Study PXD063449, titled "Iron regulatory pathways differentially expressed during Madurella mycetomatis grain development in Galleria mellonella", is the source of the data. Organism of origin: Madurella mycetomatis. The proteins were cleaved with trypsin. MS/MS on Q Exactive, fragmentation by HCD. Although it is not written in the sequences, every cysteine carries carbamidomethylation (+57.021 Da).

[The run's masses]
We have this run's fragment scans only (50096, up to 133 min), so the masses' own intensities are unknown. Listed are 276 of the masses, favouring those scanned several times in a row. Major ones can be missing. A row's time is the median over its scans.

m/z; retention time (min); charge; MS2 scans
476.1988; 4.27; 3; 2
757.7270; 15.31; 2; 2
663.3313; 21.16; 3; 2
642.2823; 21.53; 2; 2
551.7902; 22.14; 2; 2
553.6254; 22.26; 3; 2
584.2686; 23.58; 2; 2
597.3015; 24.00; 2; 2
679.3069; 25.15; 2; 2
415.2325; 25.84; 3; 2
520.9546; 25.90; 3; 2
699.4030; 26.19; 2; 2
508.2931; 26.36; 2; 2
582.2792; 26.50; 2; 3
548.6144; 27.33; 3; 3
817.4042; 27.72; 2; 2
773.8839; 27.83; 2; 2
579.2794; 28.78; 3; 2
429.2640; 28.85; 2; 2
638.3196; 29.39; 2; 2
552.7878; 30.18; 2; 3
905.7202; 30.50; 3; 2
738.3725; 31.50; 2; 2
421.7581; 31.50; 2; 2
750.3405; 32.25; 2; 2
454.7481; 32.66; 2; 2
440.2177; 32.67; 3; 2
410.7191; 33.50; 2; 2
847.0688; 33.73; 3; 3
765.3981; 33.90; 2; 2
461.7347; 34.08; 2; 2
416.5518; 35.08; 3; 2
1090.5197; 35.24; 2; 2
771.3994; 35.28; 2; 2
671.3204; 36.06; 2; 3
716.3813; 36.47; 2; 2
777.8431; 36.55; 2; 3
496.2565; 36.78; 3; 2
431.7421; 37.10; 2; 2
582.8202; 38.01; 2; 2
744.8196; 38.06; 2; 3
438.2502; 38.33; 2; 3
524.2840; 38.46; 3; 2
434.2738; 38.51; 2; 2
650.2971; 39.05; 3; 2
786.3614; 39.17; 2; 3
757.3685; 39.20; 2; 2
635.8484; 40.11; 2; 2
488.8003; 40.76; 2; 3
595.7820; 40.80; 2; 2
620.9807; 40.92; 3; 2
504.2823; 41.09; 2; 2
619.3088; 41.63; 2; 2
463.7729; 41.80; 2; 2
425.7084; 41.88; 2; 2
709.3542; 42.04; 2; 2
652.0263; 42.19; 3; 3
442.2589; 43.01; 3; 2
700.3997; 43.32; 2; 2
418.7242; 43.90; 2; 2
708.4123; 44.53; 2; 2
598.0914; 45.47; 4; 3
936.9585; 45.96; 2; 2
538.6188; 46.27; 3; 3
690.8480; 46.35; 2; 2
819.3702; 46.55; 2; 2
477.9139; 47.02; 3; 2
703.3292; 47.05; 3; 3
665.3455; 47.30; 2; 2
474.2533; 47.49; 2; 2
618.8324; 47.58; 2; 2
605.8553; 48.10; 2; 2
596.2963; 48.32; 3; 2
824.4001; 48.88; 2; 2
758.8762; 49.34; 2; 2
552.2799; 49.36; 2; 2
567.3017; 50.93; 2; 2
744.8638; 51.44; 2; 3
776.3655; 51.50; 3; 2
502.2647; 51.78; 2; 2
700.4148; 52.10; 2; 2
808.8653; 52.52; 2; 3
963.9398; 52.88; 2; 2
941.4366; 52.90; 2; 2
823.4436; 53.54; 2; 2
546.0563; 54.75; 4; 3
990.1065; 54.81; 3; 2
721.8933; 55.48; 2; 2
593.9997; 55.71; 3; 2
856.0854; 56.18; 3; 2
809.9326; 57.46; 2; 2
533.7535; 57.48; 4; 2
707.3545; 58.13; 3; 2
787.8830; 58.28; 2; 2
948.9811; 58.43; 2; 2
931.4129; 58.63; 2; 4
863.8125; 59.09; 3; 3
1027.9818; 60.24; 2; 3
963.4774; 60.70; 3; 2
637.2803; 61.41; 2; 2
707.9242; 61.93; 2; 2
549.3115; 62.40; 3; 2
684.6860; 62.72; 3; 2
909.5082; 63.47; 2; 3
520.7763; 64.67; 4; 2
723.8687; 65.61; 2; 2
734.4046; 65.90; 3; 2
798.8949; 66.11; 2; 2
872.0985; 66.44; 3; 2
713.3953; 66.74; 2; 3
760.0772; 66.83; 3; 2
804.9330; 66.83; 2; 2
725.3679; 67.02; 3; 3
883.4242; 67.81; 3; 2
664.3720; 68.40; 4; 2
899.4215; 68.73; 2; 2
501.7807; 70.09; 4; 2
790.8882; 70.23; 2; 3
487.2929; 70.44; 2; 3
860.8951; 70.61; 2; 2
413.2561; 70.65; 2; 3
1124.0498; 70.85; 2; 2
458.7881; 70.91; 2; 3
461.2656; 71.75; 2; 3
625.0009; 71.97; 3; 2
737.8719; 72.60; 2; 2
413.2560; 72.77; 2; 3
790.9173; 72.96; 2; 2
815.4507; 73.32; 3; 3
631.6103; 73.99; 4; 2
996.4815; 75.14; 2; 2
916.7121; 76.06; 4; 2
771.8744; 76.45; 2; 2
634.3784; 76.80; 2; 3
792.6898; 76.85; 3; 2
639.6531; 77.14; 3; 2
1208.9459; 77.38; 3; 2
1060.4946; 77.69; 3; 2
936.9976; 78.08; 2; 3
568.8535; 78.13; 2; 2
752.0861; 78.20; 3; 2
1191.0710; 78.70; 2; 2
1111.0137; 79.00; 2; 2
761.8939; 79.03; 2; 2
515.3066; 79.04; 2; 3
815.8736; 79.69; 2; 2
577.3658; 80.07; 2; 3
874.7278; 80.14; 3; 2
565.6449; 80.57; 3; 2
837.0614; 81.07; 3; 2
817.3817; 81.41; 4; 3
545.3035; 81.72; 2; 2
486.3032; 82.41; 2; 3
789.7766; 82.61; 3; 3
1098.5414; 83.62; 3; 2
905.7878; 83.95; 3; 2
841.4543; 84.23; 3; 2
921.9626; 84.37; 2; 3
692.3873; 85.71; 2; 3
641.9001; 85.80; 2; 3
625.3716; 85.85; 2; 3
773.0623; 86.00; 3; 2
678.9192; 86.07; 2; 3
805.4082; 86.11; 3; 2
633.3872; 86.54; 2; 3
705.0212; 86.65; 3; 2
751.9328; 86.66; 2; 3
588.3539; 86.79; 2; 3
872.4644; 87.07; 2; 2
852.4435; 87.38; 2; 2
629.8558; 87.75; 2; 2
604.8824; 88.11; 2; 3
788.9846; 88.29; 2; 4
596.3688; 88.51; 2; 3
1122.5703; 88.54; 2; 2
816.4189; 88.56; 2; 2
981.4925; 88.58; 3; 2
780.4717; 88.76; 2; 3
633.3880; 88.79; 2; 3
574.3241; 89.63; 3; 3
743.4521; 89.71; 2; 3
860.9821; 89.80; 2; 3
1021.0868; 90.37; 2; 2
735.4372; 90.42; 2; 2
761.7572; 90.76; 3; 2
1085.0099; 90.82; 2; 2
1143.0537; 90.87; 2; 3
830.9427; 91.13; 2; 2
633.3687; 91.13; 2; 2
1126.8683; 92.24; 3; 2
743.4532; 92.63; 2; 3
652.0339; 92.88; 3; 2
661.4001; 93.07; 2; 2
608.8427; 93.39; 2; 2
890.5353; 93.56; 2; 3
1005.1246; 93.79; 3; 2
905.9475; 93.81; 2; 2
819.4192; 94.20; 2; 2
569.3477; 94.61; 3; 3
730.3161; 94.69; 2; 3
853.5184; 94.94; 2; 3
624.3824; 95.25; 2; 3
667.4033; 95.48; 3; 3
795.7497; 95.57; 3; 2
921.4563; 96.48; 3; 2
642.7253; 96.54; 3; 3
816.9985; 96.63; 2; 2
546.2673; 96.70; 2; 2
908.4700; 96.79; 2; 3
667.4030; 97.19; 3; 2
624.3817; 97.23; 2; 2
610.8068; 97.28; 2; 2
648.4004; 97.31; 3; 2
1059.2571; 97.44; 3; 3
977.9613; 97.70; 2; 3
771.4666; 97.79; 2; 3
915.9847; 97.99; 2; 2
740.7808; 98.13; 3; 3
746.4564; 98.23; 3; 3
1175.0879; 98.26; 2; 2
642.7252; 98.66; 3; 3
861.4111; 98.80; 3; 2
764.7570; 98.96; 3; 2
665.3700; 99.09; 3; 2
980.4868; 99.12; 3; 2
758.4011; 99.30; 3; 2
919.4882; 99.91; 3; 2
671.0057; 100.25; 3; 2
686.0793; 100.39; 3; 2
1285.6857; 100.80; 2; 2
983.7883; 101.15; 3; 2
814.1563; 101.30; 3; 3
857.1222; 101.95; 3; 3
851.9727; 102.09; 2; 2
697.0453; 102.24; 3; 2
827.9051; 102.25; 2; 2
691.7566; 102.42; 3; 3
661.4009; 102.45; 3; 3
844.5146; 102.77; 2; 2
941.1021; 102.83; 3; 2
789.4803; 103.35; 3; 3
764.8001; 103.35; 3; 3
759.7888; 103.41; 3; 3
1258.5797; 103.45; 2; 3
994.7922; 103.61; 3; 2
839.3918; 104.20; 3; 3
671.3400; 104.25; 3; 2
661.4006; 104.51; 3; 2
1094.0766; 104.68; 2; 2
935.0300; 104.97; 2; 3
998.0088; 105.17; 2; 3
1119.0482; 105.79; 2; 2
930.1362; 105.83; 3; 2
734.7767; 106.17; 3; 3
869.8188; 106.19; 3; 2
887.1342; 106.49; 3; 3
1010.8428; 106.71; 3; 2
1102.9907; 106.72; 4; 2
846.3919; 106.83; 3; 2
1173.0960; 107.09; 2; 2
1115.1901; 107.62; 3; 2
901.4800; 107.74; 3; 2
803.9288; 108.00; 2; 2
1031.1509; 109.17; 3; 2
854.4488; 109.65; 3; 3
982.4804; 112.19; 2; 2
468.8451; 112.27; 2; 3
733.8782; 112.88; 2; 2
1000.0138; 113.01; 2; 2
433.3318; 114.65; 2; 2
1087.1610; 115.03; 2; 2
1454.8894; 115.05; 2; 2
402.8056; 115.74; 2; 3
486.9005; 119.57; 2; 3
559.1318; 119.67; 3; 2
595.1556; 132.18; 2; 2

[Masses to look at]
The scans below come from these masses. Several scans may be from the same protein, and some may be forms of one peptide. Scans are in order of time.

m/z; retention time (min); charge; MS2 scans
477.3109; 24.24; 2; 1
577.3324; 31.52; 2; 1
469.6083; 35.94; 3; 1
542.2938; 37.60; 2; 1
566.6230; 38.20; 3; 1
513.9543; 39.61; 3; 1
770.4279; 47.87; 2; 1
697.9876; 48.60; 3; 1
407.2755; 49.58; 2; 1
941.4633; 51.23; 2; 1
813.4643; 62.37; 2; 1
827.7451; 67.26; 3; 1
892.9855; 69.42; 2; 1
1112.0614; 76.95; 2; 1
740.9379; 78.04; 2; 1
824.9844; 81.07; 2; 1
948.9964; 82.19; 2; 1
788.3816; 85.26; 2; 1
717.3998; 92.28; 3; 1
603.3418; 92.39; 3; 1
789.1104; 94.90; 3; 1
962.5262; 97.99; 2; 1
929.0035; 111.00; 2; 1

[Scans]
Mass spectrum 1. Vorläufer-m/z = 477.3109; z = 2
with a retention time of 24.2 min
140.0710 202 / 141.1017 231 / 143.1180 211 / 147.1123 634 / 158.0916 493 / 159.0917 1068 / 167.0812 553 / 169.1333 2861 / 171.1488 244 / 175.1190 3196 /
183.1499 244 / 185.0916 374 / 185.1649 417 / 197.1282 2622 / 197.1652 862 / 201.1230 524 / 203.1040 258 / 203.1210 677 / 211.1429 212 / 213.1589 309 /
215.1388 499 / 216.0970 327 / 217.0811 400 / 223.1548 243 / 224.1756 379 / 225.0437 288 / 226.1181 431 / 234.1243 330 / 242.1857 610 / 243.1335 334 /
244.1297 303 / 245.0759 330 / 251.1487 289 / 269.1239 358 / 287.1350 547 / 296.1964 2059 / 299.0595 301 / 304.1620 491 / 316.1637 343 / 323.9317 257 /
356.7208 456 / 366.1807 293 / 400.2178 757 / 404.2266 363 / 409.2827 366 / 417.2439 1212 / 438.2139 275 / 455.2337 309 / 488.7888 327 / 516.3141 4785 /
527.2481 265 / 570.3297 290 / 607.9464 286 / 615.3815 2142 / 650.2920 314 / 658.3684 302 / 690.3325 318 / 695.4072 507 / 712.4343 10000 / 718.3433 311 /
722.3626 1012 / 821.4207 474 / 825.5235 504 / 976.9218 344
Identified fragments: 175.1190 y1 +R | 304.1620 y2 +E | 417.2439 y3 +I | 516.3141 y4 +V | 615.3815 y5 +V | 712.4343 y6 +P | 356.7208 y6^2 | 825.5235 y7 +I | 242.1857 b2 +KI | 158.0916 y1-17 | 287.1350 y2-17 | 400.2178 y3-17 | 695.4072 y6-17 | 224.1756 b2-18 | 211.1429 b4-17^2 | 169.1333 int. PV-28 | 185.1649 int. VI-28 | 197.1282 int. PV | 213.1589 int. VI | 215.1388 int. IE-28 | 243.1335 int. IE | 296.1964 int. PVV | 409.2827 int. IPVV
Candidate sequences:
  KIPVVIER (prob. 99%)
Protein: eIF-2-alpha kinase activator GCN1 (MMYC01_202657, A0A175WD14)

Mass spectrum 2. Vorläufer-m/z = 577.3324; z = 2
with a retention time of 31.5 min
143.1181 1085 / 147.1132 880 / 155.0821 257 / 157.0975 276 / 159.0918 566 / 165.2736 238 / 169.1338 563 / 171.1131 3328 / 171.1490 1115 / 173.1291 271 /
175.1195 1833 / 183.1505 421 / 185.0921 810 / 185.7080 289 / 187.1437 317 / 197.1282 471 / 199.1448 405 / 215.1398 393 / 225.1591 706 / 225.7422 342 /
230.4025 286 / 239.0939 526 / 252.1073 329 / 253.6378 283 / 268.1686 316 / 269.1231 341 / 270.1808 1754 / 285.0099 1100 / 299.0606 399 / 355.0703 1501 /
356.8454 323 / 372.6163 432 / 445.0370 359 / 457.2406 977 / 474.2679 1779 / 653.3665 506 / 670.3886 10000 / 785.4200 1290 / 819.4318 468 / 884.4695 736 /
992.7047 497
Identified fragments: 175.1195 y1 +R | 474.2679 y4 +PTT | 670.3886 y6 +PV | 785.4200 y7 +D | 171.1131 b2 +VA | 270.1808 b3 +V | 457.2406 y4-17 | 653.3665 y6-17 | 143.1181 a2 | 169.1338 int. PV-28 | 171.1490 int. VV-28 | 197.1282 int. PV | 199.1448 int. VV
Candidate sequences:
  VAVVDPVPTTR (prob. 99%)
Protein: eIF-2-alpha kinase activator GCN1 (MMYC01_202657, A0A175WD14)

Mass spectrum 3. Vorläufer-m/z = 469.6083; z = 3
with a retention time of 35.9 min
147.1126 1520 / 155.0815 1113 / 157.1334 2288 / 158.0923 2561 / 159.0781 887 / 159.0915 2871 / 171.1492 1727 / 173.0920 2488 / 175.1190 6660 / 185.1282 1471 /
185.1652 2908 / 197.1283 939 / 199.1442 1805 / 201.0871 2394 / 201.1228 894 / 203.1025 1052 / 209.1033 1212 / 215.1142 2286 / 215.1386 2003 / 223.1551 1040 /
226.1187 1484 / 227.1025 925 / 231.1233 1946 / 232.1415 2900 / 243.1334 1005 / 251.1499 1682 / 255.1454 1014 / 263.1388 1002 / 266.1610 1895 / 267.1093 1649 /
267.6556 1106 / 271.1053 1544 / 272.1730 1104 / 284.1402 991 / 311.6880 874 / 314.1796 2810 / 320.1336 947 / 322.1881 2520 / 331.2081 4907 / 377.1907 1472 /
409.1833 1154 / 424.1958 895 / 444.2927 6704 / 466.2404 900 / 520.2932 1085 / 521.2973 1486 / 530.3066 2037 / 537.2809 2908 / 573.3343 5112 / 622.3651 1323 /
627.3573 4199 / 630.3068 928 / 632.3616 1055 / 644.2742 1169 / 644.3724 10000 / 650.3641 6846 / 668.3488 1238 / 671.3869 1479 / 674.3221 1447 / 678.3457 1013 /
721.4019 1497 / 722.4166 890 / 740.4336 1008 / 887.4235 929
Identified fragments: 175.1190 y1 +R | 232.1415 y2 +G | 331.2081 y3 +V | 444.2927 y4 +I | 573.3343 y5 +E | 644.3724 y6 +A | 266.1610 b2 +KH | 466.2404 b4 +EA | 537.2809 b5 +A | 650.3641 b6 +L | 158.0923 y1-17 | 215.1142 y2-17 | 314.1796 y3-17 | 740.4336 y7-17 | 377.1907 b3-18 | 622.3651 a6 | 157.1334 int. AL-28 | 173.0920 int. EA-28 | 185.1282 int. AL | 201.0871 int. EA | 215.1386 int. EI-28 | 243.1334 int. EI | 267.1093 int. HE | 409.1833 int. HEAA
Candidate sequences:
  KHEAALIAEIVGR (prob. 99%)
Protein: eIF-2-alpha kinase activator GCN1 (MMYC01_202657, A0A175WD14)

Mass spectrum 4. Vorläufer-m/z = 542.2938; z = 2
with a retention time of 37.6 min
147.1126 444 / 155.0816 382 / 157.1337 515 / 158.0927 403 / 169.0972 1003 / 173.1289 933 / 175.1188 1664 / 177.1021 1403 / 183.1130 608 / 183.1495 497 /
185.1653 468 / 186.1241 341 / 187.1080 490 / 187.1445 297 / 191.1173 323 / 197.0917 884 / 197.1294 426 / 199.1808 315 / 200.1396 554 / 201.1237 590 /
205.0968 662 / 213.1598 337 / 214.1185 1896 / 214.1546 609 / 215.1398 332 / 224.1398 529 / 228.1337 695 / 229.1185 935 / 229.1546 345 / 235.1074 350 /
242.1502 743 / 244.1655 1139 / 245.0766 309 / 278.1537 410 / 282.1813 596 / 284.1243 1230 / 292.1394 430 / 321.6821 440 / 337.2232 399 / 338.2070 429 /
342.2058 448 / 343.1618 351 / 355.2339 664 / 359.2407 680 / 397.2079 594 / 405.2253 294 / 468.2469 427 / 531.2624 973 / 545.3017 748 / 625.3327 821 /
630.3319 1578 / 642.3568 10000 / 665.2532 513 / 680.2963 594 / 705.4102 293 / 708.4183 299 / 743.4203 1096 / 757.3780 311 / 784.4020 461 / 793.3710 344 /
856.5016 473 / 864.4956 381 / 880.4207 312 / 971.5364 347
Identified fragments: 175.1188 y1 +R | 359.2407 y3 +LA | 545.3017 y5 +GE | 642.3568 y6 +P | 321.6821 y6^2 | 757.3780 y7 +D | 214.1185 b2 +VN | 158.0927 y1-17 | 625.3327 y6-17 | 197.0917 b2-17 | 186.1241 a2 | 284.1243 int. PGE | 343.1618 int. NLD | 397.2079 int. PGEL | 468.2469 int. PGELA
Candidate sequences:
  VNLDPGELAR (prob. 99%)
Protein: eIF-2-alpha kinase activator GCN1 (MMYC01_202657, A0A175WD14)

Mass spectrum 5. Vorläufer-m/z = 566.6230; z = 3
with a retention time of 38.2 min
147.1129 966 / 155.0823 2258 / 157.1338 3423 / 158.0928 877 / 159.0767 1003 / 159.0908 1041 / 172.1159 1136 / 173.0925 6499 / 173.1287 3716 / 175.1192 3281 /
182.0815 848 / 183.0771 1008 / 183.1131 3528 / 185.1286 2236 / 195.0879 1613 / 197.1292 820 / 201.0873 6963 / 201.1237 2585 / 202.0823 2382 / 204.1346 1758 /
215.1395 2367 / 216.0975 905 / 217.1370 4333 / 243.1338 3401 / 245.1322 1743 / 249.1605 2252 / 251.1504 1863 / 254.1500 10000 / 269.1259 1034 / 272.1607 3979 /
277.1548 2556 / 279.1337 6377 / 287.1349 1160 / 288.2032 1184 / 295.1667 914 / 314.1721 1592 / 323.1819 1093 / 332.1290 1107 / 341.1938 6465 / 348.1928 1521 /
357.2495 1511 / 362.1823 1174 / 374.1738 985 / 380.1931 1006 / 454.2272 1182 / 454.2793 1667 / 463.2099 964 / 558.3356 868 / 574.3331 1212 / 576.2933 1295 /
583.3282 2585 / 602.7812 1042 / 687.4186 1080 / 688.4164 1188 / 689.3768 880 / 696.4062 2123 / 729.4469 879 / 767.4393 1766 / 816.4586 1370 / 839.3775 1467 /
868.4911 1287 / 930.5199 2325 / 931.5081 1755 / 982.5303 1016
Identified fragments: 147.1129 y1 +K | 204.1346 y2 +G | 341.1938 y3 +H | 454.2793 y4 +I | 696.4062 y6 +IE | 767.4393 y7 +A | 868.4911 y8 +T | 982.5303 y9 +N | 201.0873 b2 +AE | 332.1290 b3 +M | 323.1819 y3-18 | 183.0771 b2-18 | 173.0925 a2 | 269.1259 int. ANT-18 | 287.1349 int. ANT | 314.1721 int. LEA | 362.1823 int. EIH-18 | 374.1738 int. EML | 380.1931 int. EIH
Candidate sequences:
  AEMLEAANTAIEIHGK (prob. 99%)
Protein: eIF-2-alpha kinase activator GCN1 (MMYC01_202657, A0A175WD14)

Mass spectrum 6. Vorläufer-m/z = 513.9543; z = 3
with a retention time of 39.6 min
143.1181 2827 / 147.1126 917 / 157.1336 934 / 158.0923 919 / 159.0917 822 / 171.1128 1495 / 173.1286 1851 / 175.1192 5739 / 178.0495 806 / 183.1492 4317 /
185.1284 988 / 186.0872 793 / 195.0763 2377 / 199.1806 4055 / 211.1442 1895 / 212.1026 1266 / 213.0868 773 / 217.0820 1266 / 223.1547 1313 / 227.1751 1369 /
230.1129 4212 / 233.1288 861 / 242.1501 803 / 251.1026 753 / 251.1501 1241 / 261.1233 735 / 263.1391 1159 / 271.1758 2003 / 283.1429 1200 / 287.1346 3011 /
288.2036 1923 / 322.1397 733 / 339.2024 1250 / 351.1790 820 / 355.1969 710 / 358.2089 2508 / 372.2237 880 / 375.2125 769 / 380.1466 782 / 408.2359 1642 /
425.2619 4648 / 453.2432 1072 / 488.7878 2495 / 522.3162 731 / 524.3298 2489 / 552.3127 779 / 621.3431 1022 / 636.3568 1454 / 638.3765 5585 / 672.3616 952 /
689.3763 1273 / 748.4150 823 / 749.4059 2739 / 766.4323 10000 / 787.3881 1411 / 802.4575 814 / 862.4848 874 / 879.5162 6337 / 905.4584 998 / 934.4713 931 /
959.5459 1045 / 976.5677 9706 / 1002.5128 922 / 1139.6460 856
Identified fragments: 175.1192 y1 +R | 185.1284 b2 +AL | 638.3765 b7 | 879.5162 b10 +ALG | 158.0923 y1-17 | 287.1346 y6-17^2 | 157.1336 a2
Candidate sequences:
  ALSAVVPALGASGEAAR (prob. 40%)
Protein: eIF-2-alpha kinase activator GCN1 (MMYC01_202657, A0A175WD14), if the peptide is right

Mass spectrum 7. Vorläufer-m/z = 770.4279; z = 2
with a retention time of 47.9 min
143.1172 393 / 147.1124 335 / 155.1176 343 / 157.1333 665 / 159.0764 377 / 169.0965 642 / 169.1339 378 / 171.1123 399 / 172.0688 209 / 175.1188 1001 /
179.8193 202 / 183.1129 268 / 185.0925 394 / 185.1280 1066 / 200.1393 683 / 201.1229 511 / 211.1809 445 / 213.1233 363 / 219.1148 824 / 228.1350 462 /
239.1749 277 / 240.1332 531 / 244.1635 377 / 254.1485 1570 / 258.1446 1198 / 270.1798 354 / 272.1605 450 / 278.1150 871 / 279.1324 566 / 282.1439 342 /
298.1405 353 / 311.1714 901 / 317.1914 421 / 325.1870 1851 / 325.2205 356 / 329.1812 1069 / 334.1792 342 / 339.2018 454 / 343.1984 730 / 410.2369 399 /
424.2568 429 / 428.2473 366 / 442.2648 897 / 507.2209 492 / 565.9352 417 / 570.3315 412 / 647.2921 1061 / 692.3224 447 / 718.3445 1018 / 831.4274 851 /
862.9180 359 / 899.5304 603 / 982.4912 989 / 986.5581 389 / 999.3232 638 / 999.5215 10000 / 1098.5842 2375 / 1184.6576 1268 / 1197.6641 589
Identified fragments: 175.1188 y1 +R | 317.1914 y3 +AA | 718.3445 y8 | 831.4274 y9 +L | 999.5215 y11 +PA | 1098.5842 y12 +V | 1197.6641 y13 +V | 185.1280 b2 +AL | 272.1605 b3 +S | 343.1984 b4 +A | 442.2648 b5 +V | 982.4912 y11-17 | 254.1485 b3-18 | 325.1870 b4-18 | 424.2568 b5-18 | 157.1333 a2 | 244.1635 a3 | 143.1172 int. AV-28 | 159.0764 int. SA | 169.0965 int. PA | 171.1123 int. AV | 183.1129 int. LS-18 | 201.1229 int. LS | 240.1332 int. SAV-18 | 258.1446 int. SAV | 270.1798 int. AVV | 329.1812 int. LGAS | 339.2018 int. PALG | 410.2369 int. PALGA
Candidate sequences:
  ALSAVVPALGASGEAAR (prob. 99%)
Protein: eIF-2-alpha kinase activator GCN1 (MMYC01_202657, A0A175WD14)

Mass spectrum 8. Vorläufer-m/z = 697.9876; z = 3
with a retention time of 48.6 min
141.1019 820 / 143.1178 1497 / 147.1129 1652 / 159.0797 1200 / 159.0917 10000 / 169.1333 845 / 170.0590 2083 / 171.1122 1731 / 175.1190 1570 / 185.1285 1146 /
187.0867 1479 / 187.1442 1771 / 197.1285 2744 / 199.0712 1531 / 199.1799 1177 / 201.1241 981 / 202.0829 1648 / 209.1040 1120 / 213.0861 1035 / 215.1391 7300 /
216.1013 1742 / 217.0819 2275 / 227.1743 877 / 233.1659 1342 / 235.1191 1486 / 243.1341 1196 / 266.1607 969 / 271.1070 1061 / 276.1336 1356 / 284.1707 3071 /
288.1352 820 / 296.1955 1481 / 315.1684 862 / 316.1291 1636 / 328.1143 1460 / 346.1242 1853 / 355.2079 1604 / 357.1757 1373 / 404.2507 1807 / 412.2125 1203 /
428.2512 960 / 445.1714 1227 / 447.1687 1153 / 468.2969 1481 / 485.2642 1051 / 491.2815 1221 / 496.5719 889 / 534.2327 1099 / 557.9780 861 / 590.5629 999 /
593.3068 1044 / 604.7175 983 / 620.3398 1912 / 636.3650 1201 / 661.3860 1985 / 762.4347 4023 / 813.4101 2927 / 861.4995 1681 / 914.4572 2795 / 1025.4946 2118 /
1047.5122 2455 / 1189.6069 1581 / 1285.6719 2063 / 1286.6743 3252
Identified fragments: 147.1129 y1 +K | 284.1707 y2 +H | 355.2079 y3 +A | 468.2969 y4 +L | 813.4101 y7 +SEE | 914.4572 y8 +T | 243.1341 b2 +EI | 266.1607 y2-18 | 1025.4946 y9-17 | 215.1391 a2 | 328.1143 int. EES-18 | 346.1242 int. EES | 445.1714 int. WEE | 447.1687 int. TSEE | 159.0917 W immonium
Candidate sequences:
  EIWEESEFQTSEELAHK (prob. 99%)
Protein: eIF-2-alpha kinase activator GCN1 (MMYC01_202657, A0A175WD14)

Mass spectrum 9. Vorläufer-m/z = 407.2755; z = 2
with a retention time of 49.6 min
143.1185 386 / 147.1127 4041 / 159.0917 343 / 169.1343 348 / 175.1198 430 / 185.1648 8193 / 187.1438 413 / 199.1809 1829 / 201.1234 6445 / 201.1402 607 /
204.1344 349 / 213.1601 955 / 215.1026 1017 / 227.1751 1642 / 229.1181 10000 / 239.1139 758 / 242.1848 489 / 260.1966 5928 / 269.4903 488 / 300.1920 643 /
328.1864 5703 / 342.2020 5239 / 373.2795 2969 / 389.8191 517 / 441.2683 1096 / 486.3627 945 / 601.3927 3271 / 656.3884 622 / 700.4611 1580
Identified fragments: 147.1127 y1 +K | 260.1966 y2 +L | 373.2795 y3 +L | 486.3627 y4 +I | 601.3927 y5 +D | 700.4611 y6 +V | 213.1601 b2 +LV | 328.1864 b3 +D | 441.2683 b4 +I | 242.1848 y2-18 | 185.1648 a2 | 300.1920 a3 | 199.1809 int. IL-28 | 201.1234 int. DI-28 | 215.1026 int. VD | 227.1751 int. IL | 229.1181 int. DI | 342.2020 int. DIL
Candidate sequences:
  LVDILLK (prob. 99%)
Protein: eIF-2-alpha kinase activator GCN1 (MMYC01_202657, A0A175WD14)

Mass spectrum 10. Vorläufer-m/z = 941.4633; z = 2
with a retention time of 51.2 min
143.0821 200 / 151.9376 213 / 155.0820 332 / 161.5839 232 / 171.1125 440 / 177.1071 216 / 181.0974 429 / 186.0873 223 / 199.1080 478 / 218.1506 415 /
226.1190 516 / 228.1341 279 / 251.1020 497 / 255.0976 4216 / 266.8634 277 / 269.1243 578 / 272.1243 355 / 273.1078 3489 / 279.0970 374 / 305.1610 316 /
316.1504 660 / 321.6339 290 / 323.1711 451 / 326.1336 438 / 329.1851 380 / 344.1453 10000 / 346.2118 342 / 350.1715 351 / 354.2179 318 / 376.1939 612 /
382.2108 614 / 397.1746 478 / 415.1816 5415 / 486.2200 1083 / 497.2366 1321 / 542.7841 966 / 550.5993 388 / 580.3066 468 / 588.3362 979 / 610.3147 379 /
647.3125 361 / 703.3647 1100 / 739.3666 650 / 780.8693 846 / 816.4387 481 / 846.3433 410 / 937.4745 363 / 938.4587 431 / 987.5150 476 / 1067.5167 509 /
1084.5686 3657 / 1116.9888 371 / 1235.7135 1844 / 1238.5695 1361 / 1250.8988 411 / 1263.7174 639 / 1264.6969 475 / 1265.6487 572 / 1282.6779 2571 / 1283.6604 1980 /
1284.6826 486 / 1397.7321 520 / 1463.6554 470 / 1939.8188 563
Identified fragments: 218.1506 y2 +AK | 346.2118 y3 +Q | 588.3362 y5 +LE | 703.3647 y6 +D | 816.4387 y7 +L | 987.5150 y9 +GN | 1084.5686 y10 +P | 542.7841 y10^2 | 1282.6779 y12 +PT | 273.1078 b2 +(ac)-TE | 344.1453 b3 +A | 415.1816 b4 +A | 486.2200 b5 +A | 329.1851 y3-17 | 1265.6487 y12-17 | 255.0976 b2-18 | 326.1336 b3-18 | 397.1746 b4-18 | 316.1504 a3 | 143.0821 int. AA | 155.0820 int. PG | 171.1125 int. PT-28 | 181.0974 int. PT-18 | 186.0873 int. AN | 199.1080 int. PT | 228.1341 int. NL | 269.1243 int. PGN | 272.1243 int. EAA | 382.2108 int. PGNL | 497.2366 int. PGNLD | 580.3066 int. PTPGNL
Candidate sequences:
  (ac)-TEAAANPTPGNLDLEQAK (prob. 99%)
Protein: eIF-2-alpha kinase activator GCN1 (MMYC01_202657, A0A175WD14)

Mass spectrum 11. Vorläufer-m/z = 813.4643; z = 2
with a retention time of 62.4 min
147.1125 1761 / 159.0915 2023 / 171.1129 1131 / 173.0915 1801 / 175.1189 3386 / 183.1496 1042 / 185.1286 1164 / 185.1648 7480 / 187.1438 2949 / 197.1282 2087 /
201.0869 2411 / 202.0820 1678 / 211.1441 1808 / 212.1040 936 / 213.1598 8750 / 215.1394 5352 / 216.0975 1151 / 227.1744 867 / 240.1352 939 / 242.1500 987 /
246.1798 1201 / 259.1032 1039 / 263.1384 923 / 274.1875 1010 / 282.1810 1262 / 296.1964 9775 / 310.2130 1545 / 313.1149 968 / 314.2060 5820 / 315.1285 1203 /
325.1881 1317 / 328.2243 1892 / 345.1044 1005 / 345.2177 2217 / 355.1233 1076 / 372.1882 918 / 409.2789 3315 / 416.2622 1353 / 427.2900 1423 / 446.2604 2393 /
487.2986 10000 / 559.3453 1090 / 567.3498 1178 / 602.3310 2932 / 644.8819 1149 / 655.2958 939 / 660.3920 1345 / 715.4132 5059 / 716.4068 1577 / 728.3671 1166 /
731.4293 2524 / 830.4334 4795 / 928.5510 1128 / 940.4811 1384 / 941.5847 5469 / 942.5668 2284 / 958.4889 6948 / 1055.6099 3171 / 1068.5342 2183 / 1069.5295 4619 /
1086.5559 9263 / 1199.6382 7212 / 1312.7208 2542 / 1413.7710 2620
Identified fragments: 175.1189 y1 +R | 274.1875 y2 +V | 416.2622 y4 +AA | 487.2986 y5 +A | 602.3310 y6 +D | 715.4132 y7 +L | 830.4334 y8 +D | 958.4889 y9 +Q | 1086.5559 y10 +Q | 1199.6382 y11 +I | 1312.7208 y12 +L | 1413.7710 y13 +T | 213.1598 b2 +VI | 314.2060 b3 +T | 427.2900 b4 +L | 940.4811 y9-18 | 1068.5342 y10-18 | 1069.5295 y10-17 | 296.1964 b3-18 | 409.2789 b4-18 | 185.1648 a2 | 171.1129 int. AV | 187.1438 int. IT-28 | 197.1282 int. IT-18 | 215.1394 int. IT | 227.1744 int. LI | 242.1500 int. IQ | 310.2130 int. ITL-18 | 328.2243 int. ITL
Candidate sequences:
  VITLIQQDLDAAAVR (prob. 99%)
Protein: eIF-2-alpha kinase activator GCN1 (MMYC01_202657, A0A175WD14)

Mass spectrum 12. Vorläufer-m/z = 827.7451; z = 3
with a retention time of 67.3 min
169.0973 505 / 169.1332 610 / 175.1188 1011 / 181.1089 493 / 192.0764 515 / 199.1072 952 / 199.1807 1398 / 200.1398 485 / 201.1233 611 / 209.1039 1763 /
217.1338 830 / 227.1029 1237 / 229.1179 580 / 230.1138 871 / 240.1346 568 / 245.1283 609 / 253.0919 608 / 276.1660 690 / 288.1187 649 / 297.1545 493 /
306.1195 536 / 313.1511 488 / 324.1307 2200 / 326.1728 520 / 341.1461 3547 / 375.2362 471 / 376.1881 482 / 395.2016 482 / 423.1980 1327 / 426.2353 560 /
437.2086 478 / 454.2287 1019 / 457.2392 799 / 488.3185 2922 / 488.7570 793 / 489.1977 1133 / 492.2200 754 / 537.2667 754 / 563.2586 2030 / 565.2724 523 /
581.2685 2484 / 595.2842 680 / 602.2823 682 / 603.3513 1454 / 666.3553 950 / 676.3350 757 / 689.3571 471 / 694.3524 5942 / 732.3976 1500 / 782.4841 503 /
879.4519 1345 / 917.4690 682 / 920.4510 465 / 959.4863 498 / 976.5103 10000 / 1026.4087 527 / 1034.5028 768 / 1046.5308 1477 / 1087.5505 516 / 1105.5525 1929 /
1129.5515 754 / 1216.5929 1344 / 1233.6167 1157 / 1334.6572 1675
Identified fragments: 175.1188 y1 +R | 276.1660 y2 +T | 375.2362 y3 +V | 488.3185 y4 +L | 603.3513 y5 +D | 732.3976 y6 +E | 879.4519 y7 +F | 976.5103 y8 +P | 488.7570 y8^2 | 1105.5525 y9 +E | 1233.6167 y10 +Q | 1334.6572 y11 +T | 209.1039 b2 +AH | 324.1307 b3 +D | 423.1980 b4 +V | 581.2685 b6 +SA | 694.3524 b7 +L | 920.4510 b9 +PE | 1034.5028 b10 +N | 959.4863 y8-17 | 1087.5505 y9-18 | 1216.5929 y10-17 | 306.1195 b3-18 | 492.2200 b5-18 | 563.2586 b6-18 | 676.3350 b7-18 | 1129.5515 b11-18 | 181.1089 a2 | 395.2016 a4 | 666.3553 a7 | 199.1072 int. PE-28 | 201.1233 int. VT | 217.1338 int. PF-28 | 227.1029 int. PE | 229.1179 int. DL | 230.1138 int. TQ | 245.1283 int. PF | 253.0919 int. HD | 341.1461 int. PEN | 454.2287 int. LPEN | 457.2392 int. NLTQ | 489.1977 int. PFED | 602.2823 int. PFEDL
Candidate sequences:
  AHDVSALPENLTQEPFEDLVTR (prob. 99%)
Protein: eIF-2-alpha kinase activator GCN1 (MMYC01_202657, A0A175WD14)

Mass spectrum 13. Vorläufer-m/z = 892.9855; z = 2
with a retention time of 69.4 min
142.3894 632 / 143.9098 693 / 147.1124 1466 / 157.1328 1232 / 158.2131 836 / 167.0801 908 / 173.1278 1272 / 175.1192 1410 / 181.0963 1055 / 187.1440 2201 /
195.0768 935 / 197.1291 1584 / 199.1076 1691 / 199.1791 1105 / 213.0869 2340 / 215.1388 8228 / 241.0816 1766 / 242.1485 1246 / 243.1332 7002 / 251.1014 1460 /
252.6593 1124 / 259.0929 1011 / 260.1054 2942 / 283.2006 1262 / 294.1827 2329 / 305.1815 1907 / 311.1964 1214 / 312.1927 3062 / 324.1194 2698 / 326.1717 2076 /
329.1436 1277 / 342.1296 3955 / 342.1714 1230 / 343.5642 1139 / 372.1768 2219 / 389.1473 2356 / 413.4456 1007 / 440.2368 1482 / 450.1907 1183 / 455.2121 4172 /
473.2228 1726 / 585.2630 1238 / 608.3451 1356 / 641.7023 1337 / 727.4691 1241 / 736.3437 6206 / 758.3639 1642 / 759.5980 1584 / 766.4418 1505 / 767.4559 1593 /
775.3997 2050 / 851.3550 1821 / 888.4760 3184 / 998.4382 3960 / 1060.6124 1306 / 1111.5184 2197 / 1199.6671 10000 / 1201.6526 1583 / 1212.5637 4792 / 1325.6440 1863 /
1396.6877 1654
Identified fragments: 147.1124 y1 +K | 305.1815 y3 +SA | 775.3997 y7 | 888.4760 y8 +L | 1199.6671 y11 +PTI | 243.1332 b2 +LE | 372.1768 b3 +E | 473.2228 b4 +T | 758.3639 y7-17 | 455.2121 b4-18 | 215.1388 a2 | 294.1827 int. TLP-18 | 312.1927 int. TLP
Candidate sequences:
  LEETLPTILQNVESAK (prob. 99%)
Protein: eIF-2-alpha kinase activator GCN1 (MMYC01_202657, A0A175WD14)

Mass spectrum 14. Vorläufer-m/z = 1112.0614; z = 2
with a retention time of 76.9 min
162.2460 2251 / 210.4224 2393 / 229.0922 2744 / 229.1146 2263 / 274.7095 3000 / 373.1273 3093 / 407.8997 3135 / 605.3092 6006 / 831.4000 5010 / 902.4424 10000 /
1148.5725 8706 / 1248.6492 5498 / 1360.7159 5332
Identified fragments: 605.3092 y5 | 831.4000 y7 +PE | 902.4424 y8 +A | 1148.5725 y10 +FV | 1360.7159 y12 +LV
Candidate sequences:
  TAAYNAAAELVFVAPETMTPR (prob. 90%)
Protein: eIF-2-alpha kinase activator GCN1 (MMYC01_202657, A0A175WD14)

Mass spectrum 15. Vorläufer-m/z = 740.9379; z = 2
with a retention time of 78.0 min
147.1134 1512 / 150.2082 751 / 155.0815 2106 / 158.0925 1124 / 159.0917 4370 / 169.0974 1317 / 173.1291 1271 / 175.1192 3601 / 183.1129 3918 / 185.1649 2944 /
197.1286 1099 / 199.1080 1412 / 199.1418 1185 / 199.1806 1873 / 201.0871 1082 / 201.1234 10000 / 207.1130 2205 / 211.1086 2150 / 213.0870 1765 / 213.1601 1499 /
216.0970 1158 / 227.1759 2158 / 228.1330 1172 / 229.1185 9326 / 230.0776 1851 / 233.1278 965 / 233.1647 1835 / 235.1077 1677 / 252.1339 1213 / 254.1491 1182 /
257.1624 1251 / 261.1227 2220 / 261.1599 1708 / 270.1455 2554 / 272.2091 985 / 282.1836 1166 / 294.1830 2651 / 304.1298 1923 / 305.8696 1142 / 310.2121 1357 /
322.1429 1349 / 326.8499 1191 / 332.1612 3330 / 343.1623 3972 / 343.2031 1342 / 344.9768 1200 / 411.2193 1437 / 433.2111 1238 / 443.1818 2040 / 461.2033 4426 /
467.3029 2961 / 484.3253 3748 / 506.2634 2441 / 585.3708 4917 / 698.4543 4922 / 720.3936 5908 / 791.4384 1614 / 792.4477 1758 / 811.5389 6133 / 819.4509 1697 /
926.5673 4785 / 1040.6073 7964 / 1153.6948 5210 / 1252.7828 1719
Identified fragments: 175.1192 y1 +R | 484.3253 y4 +PLV | 585.3708 y5 +T | 698.4543 y6 +I | 811.5389 y7 +L | 926.5673 y8 +D | 1040.6073 y9 +N | 1153.6948 y10 +L | 229.1185 b2 +EV | 158.0925 y1-17 | 257.1624 y2-17 | 467.3029 y4-17 | 211.1086 b2-18 | 201.1234 a2 | 185.1649 int. VL-28 | 199.1080 int. TP | 199.1806 int. LI-28 | 213.1601 int. VL | 227.1759 int. LI | 228.1330 int. LN | 230.0776 int. ND | 310.2121 int. PLV | 343.1623 int. LND
Candidate sequences:
  EVVLNDLITPLVR (prob. 99%)
Protein: eIF-2-alpha kinase activator GCN1 (MMYC01_202657, A0A175WD14)

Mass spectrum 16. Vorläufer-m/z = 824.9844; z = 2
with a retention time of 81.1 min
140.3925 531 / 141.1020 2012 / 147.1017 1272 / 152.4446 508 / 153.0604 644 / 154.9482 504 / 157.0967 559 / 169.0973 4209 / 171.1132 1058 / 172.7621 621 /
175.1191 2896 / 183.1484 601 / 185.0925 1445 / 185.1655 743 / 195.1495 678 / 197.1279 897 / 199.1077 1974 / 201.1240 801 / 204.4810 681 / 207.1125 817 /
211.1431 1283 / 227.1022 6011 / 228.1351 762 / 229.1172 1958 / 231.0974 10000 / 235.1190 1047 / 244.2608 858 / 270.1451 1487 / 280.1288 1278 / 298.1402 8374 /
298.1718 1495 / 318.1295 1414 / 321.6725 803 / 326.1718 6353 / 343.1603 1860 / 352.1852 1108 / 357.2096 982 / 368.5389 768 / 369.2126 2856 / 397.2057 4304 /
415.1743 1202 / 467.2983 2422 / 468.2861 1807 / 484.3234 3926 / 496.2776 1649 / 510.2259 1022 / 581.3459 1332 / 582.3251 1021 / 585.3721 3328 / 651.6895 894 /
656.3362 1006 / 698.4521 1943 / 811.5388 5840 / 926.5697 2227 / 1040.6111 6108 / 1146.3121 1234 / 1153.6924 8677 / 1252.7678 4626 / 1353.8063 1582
Relative to scan 15, this peptide measures about 168.09 Da heavier. Recurring here: that scan's y1, y4, y5, y6, y7, y8, y9 and y10. Moved by the same mass: that scan's b2 to 397.2057 (b4 here).
Identified fragments: 175.1191 y1 +R | 484.3234 y4 +PLV | 585.3721 y5 +T | 698.4521 y6 +I | 811.5388 y7 +L | 926.5697 y8 +D | 1040.6111 y9 +N | 1153.6924 y10 +L | 1252.7678 y11 +V | 169.0973 b2 +AP | 298.1402 b3 +E | 397.2057 b4 +V | 496.2776 b5 +V | 467.2983 y4-17 | 280.1288 b3-18 | 141.1020 a2 | 270.1451 a3 | 369.2126 a4 | 171.1132 int. TP-28 | 183.1484 int. PL-28 | 199.1077 int. TP | 201.1240 int. EV-28 | 211.1431 int. PL | 227.1022 int. PE | 228.1351 int. LN | 229.1172 int. EV | 326.1718 int. PEV | 343.1603 int. LND
Candidate sequences:
  APEVVLNDLITPLVR (prob. 99%)
Protein: eIF-2-alpha kinase activator GCN1 (MMYC01_202657, A0A175WD14)

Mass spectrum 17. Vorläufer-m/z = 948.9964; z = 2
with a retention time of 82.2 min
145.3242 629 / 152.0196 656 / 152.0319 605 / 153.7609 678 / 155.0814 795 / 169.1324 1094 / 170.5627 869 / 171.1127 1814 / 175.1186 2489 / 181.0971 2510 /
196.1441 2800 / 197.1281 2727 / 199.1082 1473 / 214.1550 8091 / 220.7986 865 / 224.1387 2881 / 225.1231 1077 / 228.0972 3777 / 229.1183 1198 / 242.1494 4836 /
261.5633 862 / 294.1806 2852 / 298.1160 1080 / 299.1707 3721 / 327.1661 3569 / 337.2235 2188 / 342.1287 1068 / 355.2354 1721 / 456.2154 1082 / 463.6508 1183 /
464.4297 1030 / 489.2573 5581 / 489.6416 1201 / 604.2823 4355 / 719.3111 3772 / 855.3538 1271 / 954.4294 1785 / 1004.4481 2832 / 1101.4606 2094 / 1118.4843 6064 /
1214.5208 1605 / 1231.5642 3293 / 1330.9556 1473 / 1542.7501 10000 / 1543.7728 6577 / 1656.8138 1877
Identified fragments: 175.1186 y1 +R | 489.2573 y3 +QW | 604.2823 y4 +D | 719.3111 y5 +D | 1004.4481 y8 +GLD | 1118.4843 y9 +N | 1231.5642 y10 +L | 1542.7501 y13 +PTL | 242.1494 b2 +QI | 355.2354 b3 +L | 1101.4606 y9-17 | 224.1387 b2-18 | 225.1231 b2-17 | 337.2235 b3-18 | 214.1550 a2 | 171.1127 int. GL | 181.0971 int. PT-18 | 199.1082 int. PT | 229.1183 int. LD
Candidate sequences:
  QILPTLLNGLDDDQWR (prob. 99%)
Protein: eIF-2-alpha kinase activator GCN1 (MMYC01_202657, A0A175WD14)

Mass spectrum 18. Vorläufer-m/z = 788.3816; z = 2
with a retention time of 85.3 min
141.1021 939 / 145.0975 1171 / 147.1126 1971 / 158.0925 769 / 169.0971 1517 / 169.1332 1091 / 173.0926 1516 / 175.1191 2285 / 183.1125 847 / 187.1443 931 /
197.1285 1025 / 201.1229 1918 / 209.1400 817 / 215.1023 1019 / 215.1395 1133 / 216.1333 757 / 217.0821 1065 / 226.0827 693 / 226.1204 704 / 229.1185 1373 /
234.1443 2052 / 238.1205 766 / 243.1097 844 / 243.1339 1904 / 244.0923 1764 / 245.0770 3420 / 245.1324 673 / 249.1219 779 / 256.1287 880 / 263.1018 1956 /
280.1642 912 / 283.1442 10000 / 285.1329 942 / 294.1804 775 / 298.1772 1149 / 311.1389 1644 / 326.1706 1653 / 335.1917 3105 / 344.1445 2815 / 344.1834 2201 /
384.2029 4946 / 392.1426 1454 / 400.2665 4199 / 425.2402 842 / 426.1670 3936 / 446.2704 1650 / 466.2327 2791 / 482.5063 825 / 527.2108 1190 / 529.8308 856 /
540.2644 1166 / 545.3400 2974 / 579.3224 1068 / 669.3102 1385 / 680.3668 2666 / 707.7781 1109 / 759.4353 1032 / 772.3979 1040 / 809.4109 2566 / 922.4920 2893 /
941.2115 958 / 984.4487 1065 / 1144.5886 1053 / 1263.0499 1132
Identified fragments: 147.1126 y1 +K | 234.1443 y2 +S | 335.1917 y3 +T | 466.2327 y4 +M | 579.3224 y5 +L | 680.3668 y6 +T | 809.4109 y7 +E | 922.4920 y8 +L | 311.1389 b2 +YF | 426.1670 b3 +D | 216.1333 y2-18 | 283.1442 a2 | 326.1706 int. LET-18 | 344.1445 int. DEV | 344.1834 int. LET | 392.1426 int. FDE
Candidate sequences:
  YFDEVLETLMTSK (prob. 99%)
Protein: eIF-2-alpha kinase activator GCN1 (MMYC01_202657, A0A175WD14)
Likely also present: VFHVPQISEDVVDHFTEDYQDVVSLAR [z=4] - 175.1191 y1 | 384.2029 b3 | 446.2704 y4 | 545.3400 y5 | 759.4353 y7

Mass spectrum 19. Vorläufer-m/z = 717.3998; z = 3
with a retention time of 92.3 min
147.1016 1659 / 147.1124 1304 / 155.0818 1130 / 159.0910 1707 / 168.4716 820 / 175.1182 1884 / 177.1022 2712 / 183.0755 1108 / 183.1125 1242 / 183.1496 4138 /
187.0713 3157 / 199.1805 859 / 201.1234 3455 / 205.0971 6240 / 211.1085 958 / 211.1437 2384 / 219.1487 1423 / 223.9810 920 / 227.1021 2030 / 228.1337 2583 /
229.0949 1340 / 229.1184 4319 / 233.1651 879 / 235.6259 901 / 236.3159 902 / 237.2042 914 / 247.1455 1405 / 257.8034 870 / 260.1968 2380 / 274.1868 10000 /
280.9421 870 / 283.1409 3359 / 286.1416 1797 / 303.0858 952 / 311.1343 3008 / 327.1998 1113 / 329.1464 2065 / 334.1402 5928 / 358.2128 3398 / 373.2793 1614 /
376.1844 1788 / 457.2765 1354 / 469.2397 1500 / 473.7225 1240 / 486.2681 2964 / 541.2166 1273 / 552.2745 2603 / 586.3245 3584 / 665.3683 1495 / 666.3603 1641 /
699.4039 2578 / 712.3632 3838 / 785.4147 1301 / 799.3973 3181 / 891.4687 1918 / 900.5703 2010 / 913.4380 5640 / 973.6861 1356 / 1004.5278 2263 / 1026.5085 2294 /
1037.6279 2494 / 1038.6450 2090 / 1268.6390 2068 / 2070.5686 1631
Relative to scan 9, the neutral mass is about 1336.64 Da heavier. The peaks in common include that scan's y1, y2 and y3.
Identified fragments: 147.1124 y1 +K | 260.1968 y2 +L | 373.2793 y3 +L | 900.5703 y8 | 1037.6279 y9 +H | 205.0971 b2 +FG | 334.1402 b3 +E | 177.1022 a2
Candidate sequences:
  FGEVINNPEIHSLVDILLK (prob. 90%)
Protein: eIF-2-alpha kinase activator GCN1 (MMYC01_202657, A0A175WD14)

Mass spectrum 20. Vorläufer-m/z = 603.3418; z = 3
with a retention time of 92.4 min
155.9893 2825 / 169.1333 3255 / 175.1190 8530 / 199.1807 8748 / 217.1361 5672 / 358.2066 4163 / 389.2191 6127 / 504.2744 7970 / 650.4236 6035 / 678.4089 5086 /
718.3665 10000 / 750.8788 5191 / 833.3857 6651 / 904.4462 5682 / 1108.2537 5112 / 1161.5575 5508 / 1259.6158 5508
Identified fragments: 175.1190 y1 +R | 504.2744 y4 +ESI | 718.3665 y6 +DV | 833.3857 y7 +D | 904.4462 y8 +A | 1161.5575 y11 +SGL | 358.2066 y3-17 | 199.1807 a2
Candidate sequences:
  IIPPILSGLADDVESIR (prob. 90%)
Protein: eIF-2-alpha kinase activator GCN1 (MMYC01_202657, A0A175WD14)

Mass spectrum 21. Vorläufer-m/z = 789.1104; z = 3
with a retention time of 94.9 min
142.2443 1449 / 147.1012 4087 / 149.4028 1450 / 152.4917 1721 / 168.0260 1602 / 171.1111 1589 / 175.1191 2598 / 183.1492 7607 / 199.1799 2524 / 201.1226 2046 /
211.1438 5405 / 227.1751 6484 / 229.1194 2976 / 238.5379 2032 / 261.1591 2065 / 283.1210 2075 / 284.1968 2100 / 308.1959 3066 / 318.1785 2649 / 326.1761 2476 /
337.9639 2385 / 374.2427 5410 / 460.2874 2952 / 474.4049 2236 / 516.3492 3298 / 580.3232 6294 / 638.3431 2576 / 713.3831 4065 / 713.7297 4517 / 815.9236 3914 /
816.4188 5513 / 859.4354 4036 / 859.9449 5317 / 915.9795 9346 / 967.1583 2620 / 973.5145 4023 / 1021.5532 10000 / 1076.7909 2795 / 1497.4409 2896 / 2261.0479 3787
Identified fragments: 175.1191 y1 +R | 460.2874 y4 +TAL | 580.3232 y10^2 | 815.9236 y15^2 | 859.4354 y16^2 +S | 915.9795 y17^2 +L | 713.3831 y20^3 +PPI | 227.1751 b2 +II | 516.3492 b5-18 | 199.1799 a2 | 308.1959 int. IPP | 816.4188 y15^2 M+1
Candidate sequences:
  IIPPILSGLADDVESIRDTALR as its M+1 isotope (prob. 90%)
Protein: eIF-2-alpha kinase activator GCN1 (MMYC01_202657, A0A175WD14)

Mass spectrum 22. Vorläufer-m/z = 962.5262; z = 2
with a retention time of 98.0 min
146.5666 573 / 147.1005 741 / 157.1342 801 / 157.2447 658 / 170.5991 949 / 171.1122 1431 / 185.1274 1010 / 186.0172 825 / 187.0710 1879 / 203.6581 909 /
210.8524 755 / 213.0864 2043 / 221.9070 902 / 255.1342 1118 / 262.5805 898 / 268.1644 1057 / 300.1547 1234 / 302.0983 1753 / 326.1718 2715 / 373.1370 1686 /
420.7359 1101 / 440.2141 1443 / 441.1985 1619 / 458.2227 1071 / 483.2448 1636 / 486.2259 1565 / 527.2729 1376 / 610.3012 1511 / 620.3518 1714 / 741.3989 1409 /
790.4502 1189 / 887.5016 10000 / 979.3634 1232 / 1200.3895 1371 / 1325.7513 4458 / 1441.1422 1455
Identified fragments: 620.3518 y5 | 790.4502 y7 +GL | 887.5016 y8 +P | 1325.7513 y12 | 171.1122 b2 +LG | 300.1547 b3 +E | 486.2259 b5 +DA | 458.2227 a5 | 268.1644 int. IPG | 302.0983 int. GED | 326.1718 int. LPD | 373.1370 int. GEDA
Candidate sequences:
  LGEDALPDLIPGLMQTLK (prob. 90%)
Protein: eIF-2-alpha kinase activator GCN1 (MMYC01_202657, A0A175WD14)

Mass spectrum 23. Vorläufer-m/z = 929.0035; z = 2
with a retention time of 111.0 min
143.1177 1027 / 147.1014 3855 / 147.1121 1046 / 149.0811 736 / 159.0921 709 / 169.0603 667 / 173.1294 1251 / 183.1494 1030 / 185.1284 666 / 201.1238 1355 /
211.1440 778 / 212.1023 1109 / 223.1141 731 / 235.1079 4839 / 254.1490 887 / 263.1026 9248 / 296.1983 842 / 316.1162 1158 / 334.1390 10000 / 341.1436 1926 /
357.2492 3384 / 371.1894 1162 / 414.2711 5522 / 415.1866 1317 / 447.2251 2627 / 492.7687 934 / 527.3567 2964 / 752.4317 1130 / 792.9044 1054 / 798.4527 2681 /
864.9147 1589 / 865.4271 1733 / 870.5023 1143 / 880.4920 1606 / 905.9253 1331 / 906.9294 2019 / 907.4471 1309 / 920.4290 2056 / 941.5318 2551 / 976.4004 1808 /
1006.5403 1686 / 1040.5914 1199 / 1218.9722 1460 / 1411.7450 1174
Identified fragments: 147.1121 y1 +K | 357.2492 y3 +PL | 414.2711 y4 +G | 527.3567 y5 +L | 870.5023 y8 +DEV | 941.5318 y9 +A | 1040.5914 y10 +V | 263.1026 b2 +DF | 334.1390 b3 +A | 447.2251 b4 +L | 235.1079 a2 | 183.1494 int. PL-28 | 185.1284 int. AL | 211.1440 int. PL | 316.1162 int. ADE | 371.1894 int. LEQ
Candidate sequences:
  DFALLEQVADEVLGPLK (prob. 99%)
Protein: eIF-2-alpha kinase activator GCN1 (MMYC01_202657, A0A175WD14)

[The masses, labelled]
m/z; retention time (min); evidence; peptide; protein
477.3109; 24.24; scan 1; KIPVVIER; eIF-2-alpha kinase activator GCN1 (A0A175WD14)
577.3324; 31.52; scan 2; VAVVDPVPTTR; eIF-2-alpha kinase activator GCN1 (A0A175WD14)
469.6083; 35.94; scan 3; KHEAALIAEIVGR; eIF-2-alpha kinase activator GCN1 (A0A175WD14)
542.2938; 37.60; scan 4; VNLDPGELAR; eIF-2-alpha kinase activator GCN1 (A0A175WD14)
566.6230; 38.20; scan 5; AEMLEAANTAIEIHGK; eIF-2-alpha kinase activator GCN1 (A0A175WD14)
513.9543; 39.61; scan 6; ALSAVVPALGASGEAAR (only a guess); eIF-2-alpha kinase activator GCN1 (A0A175WD14), if the peptide is right
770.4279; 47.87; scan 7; ALSAVVPALGASGEAAR; eIF-2-alpha kinase activator GCN1 (A0A175WD14)
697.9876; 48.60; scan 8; EIWEESEFQTSEELAHK; eIF-2-alpha kinase activator GCN1 (A0A175WD14)
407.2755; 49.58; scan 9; LVDILLK; eIF-2-alpha kinase activator GCN1 (A0A175WD14)
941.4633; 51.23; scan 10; (ac)-TEAAANPTPGNLDLEQAK; eIF-2-alpha kinase activator GCN1 (A0A175WD14)
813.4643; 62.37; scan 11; VITLIQQDLDAAAVR; eIF-2-alpha kinase activator GCN1 (A0A175WD14)
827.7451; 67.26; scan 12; AHDVSALPENLTQEPFEDLVTR; eIF-2-alpha kinase activator GCN1 (A0A175WD14)
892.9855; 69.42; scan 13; LEETLPTILQNVESAK; eIF-2-alpha kinase activator GCN1 (A0A175WD14)
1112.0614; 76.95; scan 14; TAAYNAAAELVFVAPETMTPR; eIF-2-alpha kinase activator GCN1 (A0A175WD14)
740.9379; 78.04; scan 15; EVVLNDLITPLVR; eIF-2-alpha kinase activator GCN1 (A0A175WD14)
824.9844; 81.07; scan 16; APEVVLNDLITPLVR; eIF-2-alpha kinase activator GCN1 (A0A175WD14)
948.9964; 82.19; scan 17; QILPTLLNGLDDDQWR; eIF-2-alpha kinase activator GCN1 (A0A175WD14)
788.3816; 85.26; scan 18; YFDEVLETLMTSK; eIF-2-alpha kinase activator GCN1 (A0A175WD14)
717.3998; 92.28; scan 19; FGEVINNPEIHSLVDILLK; eIF-2-alpha kinase activator GCN1 (A0A175WD14)
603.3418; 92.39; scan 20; IIPPILSGLADDVESIR; eIF-2-alpha kinase activator GCN1 (A0A175WD14)
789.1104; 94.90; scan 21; IIPPILSGLADDVESIRDTALR as its M+1 isotope; eIF-2-alpha kinase activator GCN1 (A0A175WD14)
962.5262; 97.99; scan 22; LGEDALPDLIPGLMQTLK; eIF-2-alpha kinase activator GCN1 (A0A175WD14)
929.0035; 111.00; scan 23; DFALLEQVADEVLGPLK; eIF-2-alpha kinase activator GCN1 (A0A175WD14)

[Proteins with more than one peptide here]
- Scans 1, 2, 3, 4, 5, 7, 8, 9, 10, 11, 12, 13, 14, 15, 16, 17, 18, 19, 20, 21, 22 and 23: 22 peptides of eIF-2-alpha kinase activator GCN1 (MMYC01_202657, A0A175WD14). These scans cover residues 2-19, 278-292, 339-355, 563-579, 710-732, 744-779, 942-963, 1125-1141, 1253-1268, 1316-1323, 1357-1369, 1477-1492, 1545-1563, 1643-1653, 1667-1684, 1711-1726 and 1755-1776 of its 2673 residues. Scan 6 may belong here too.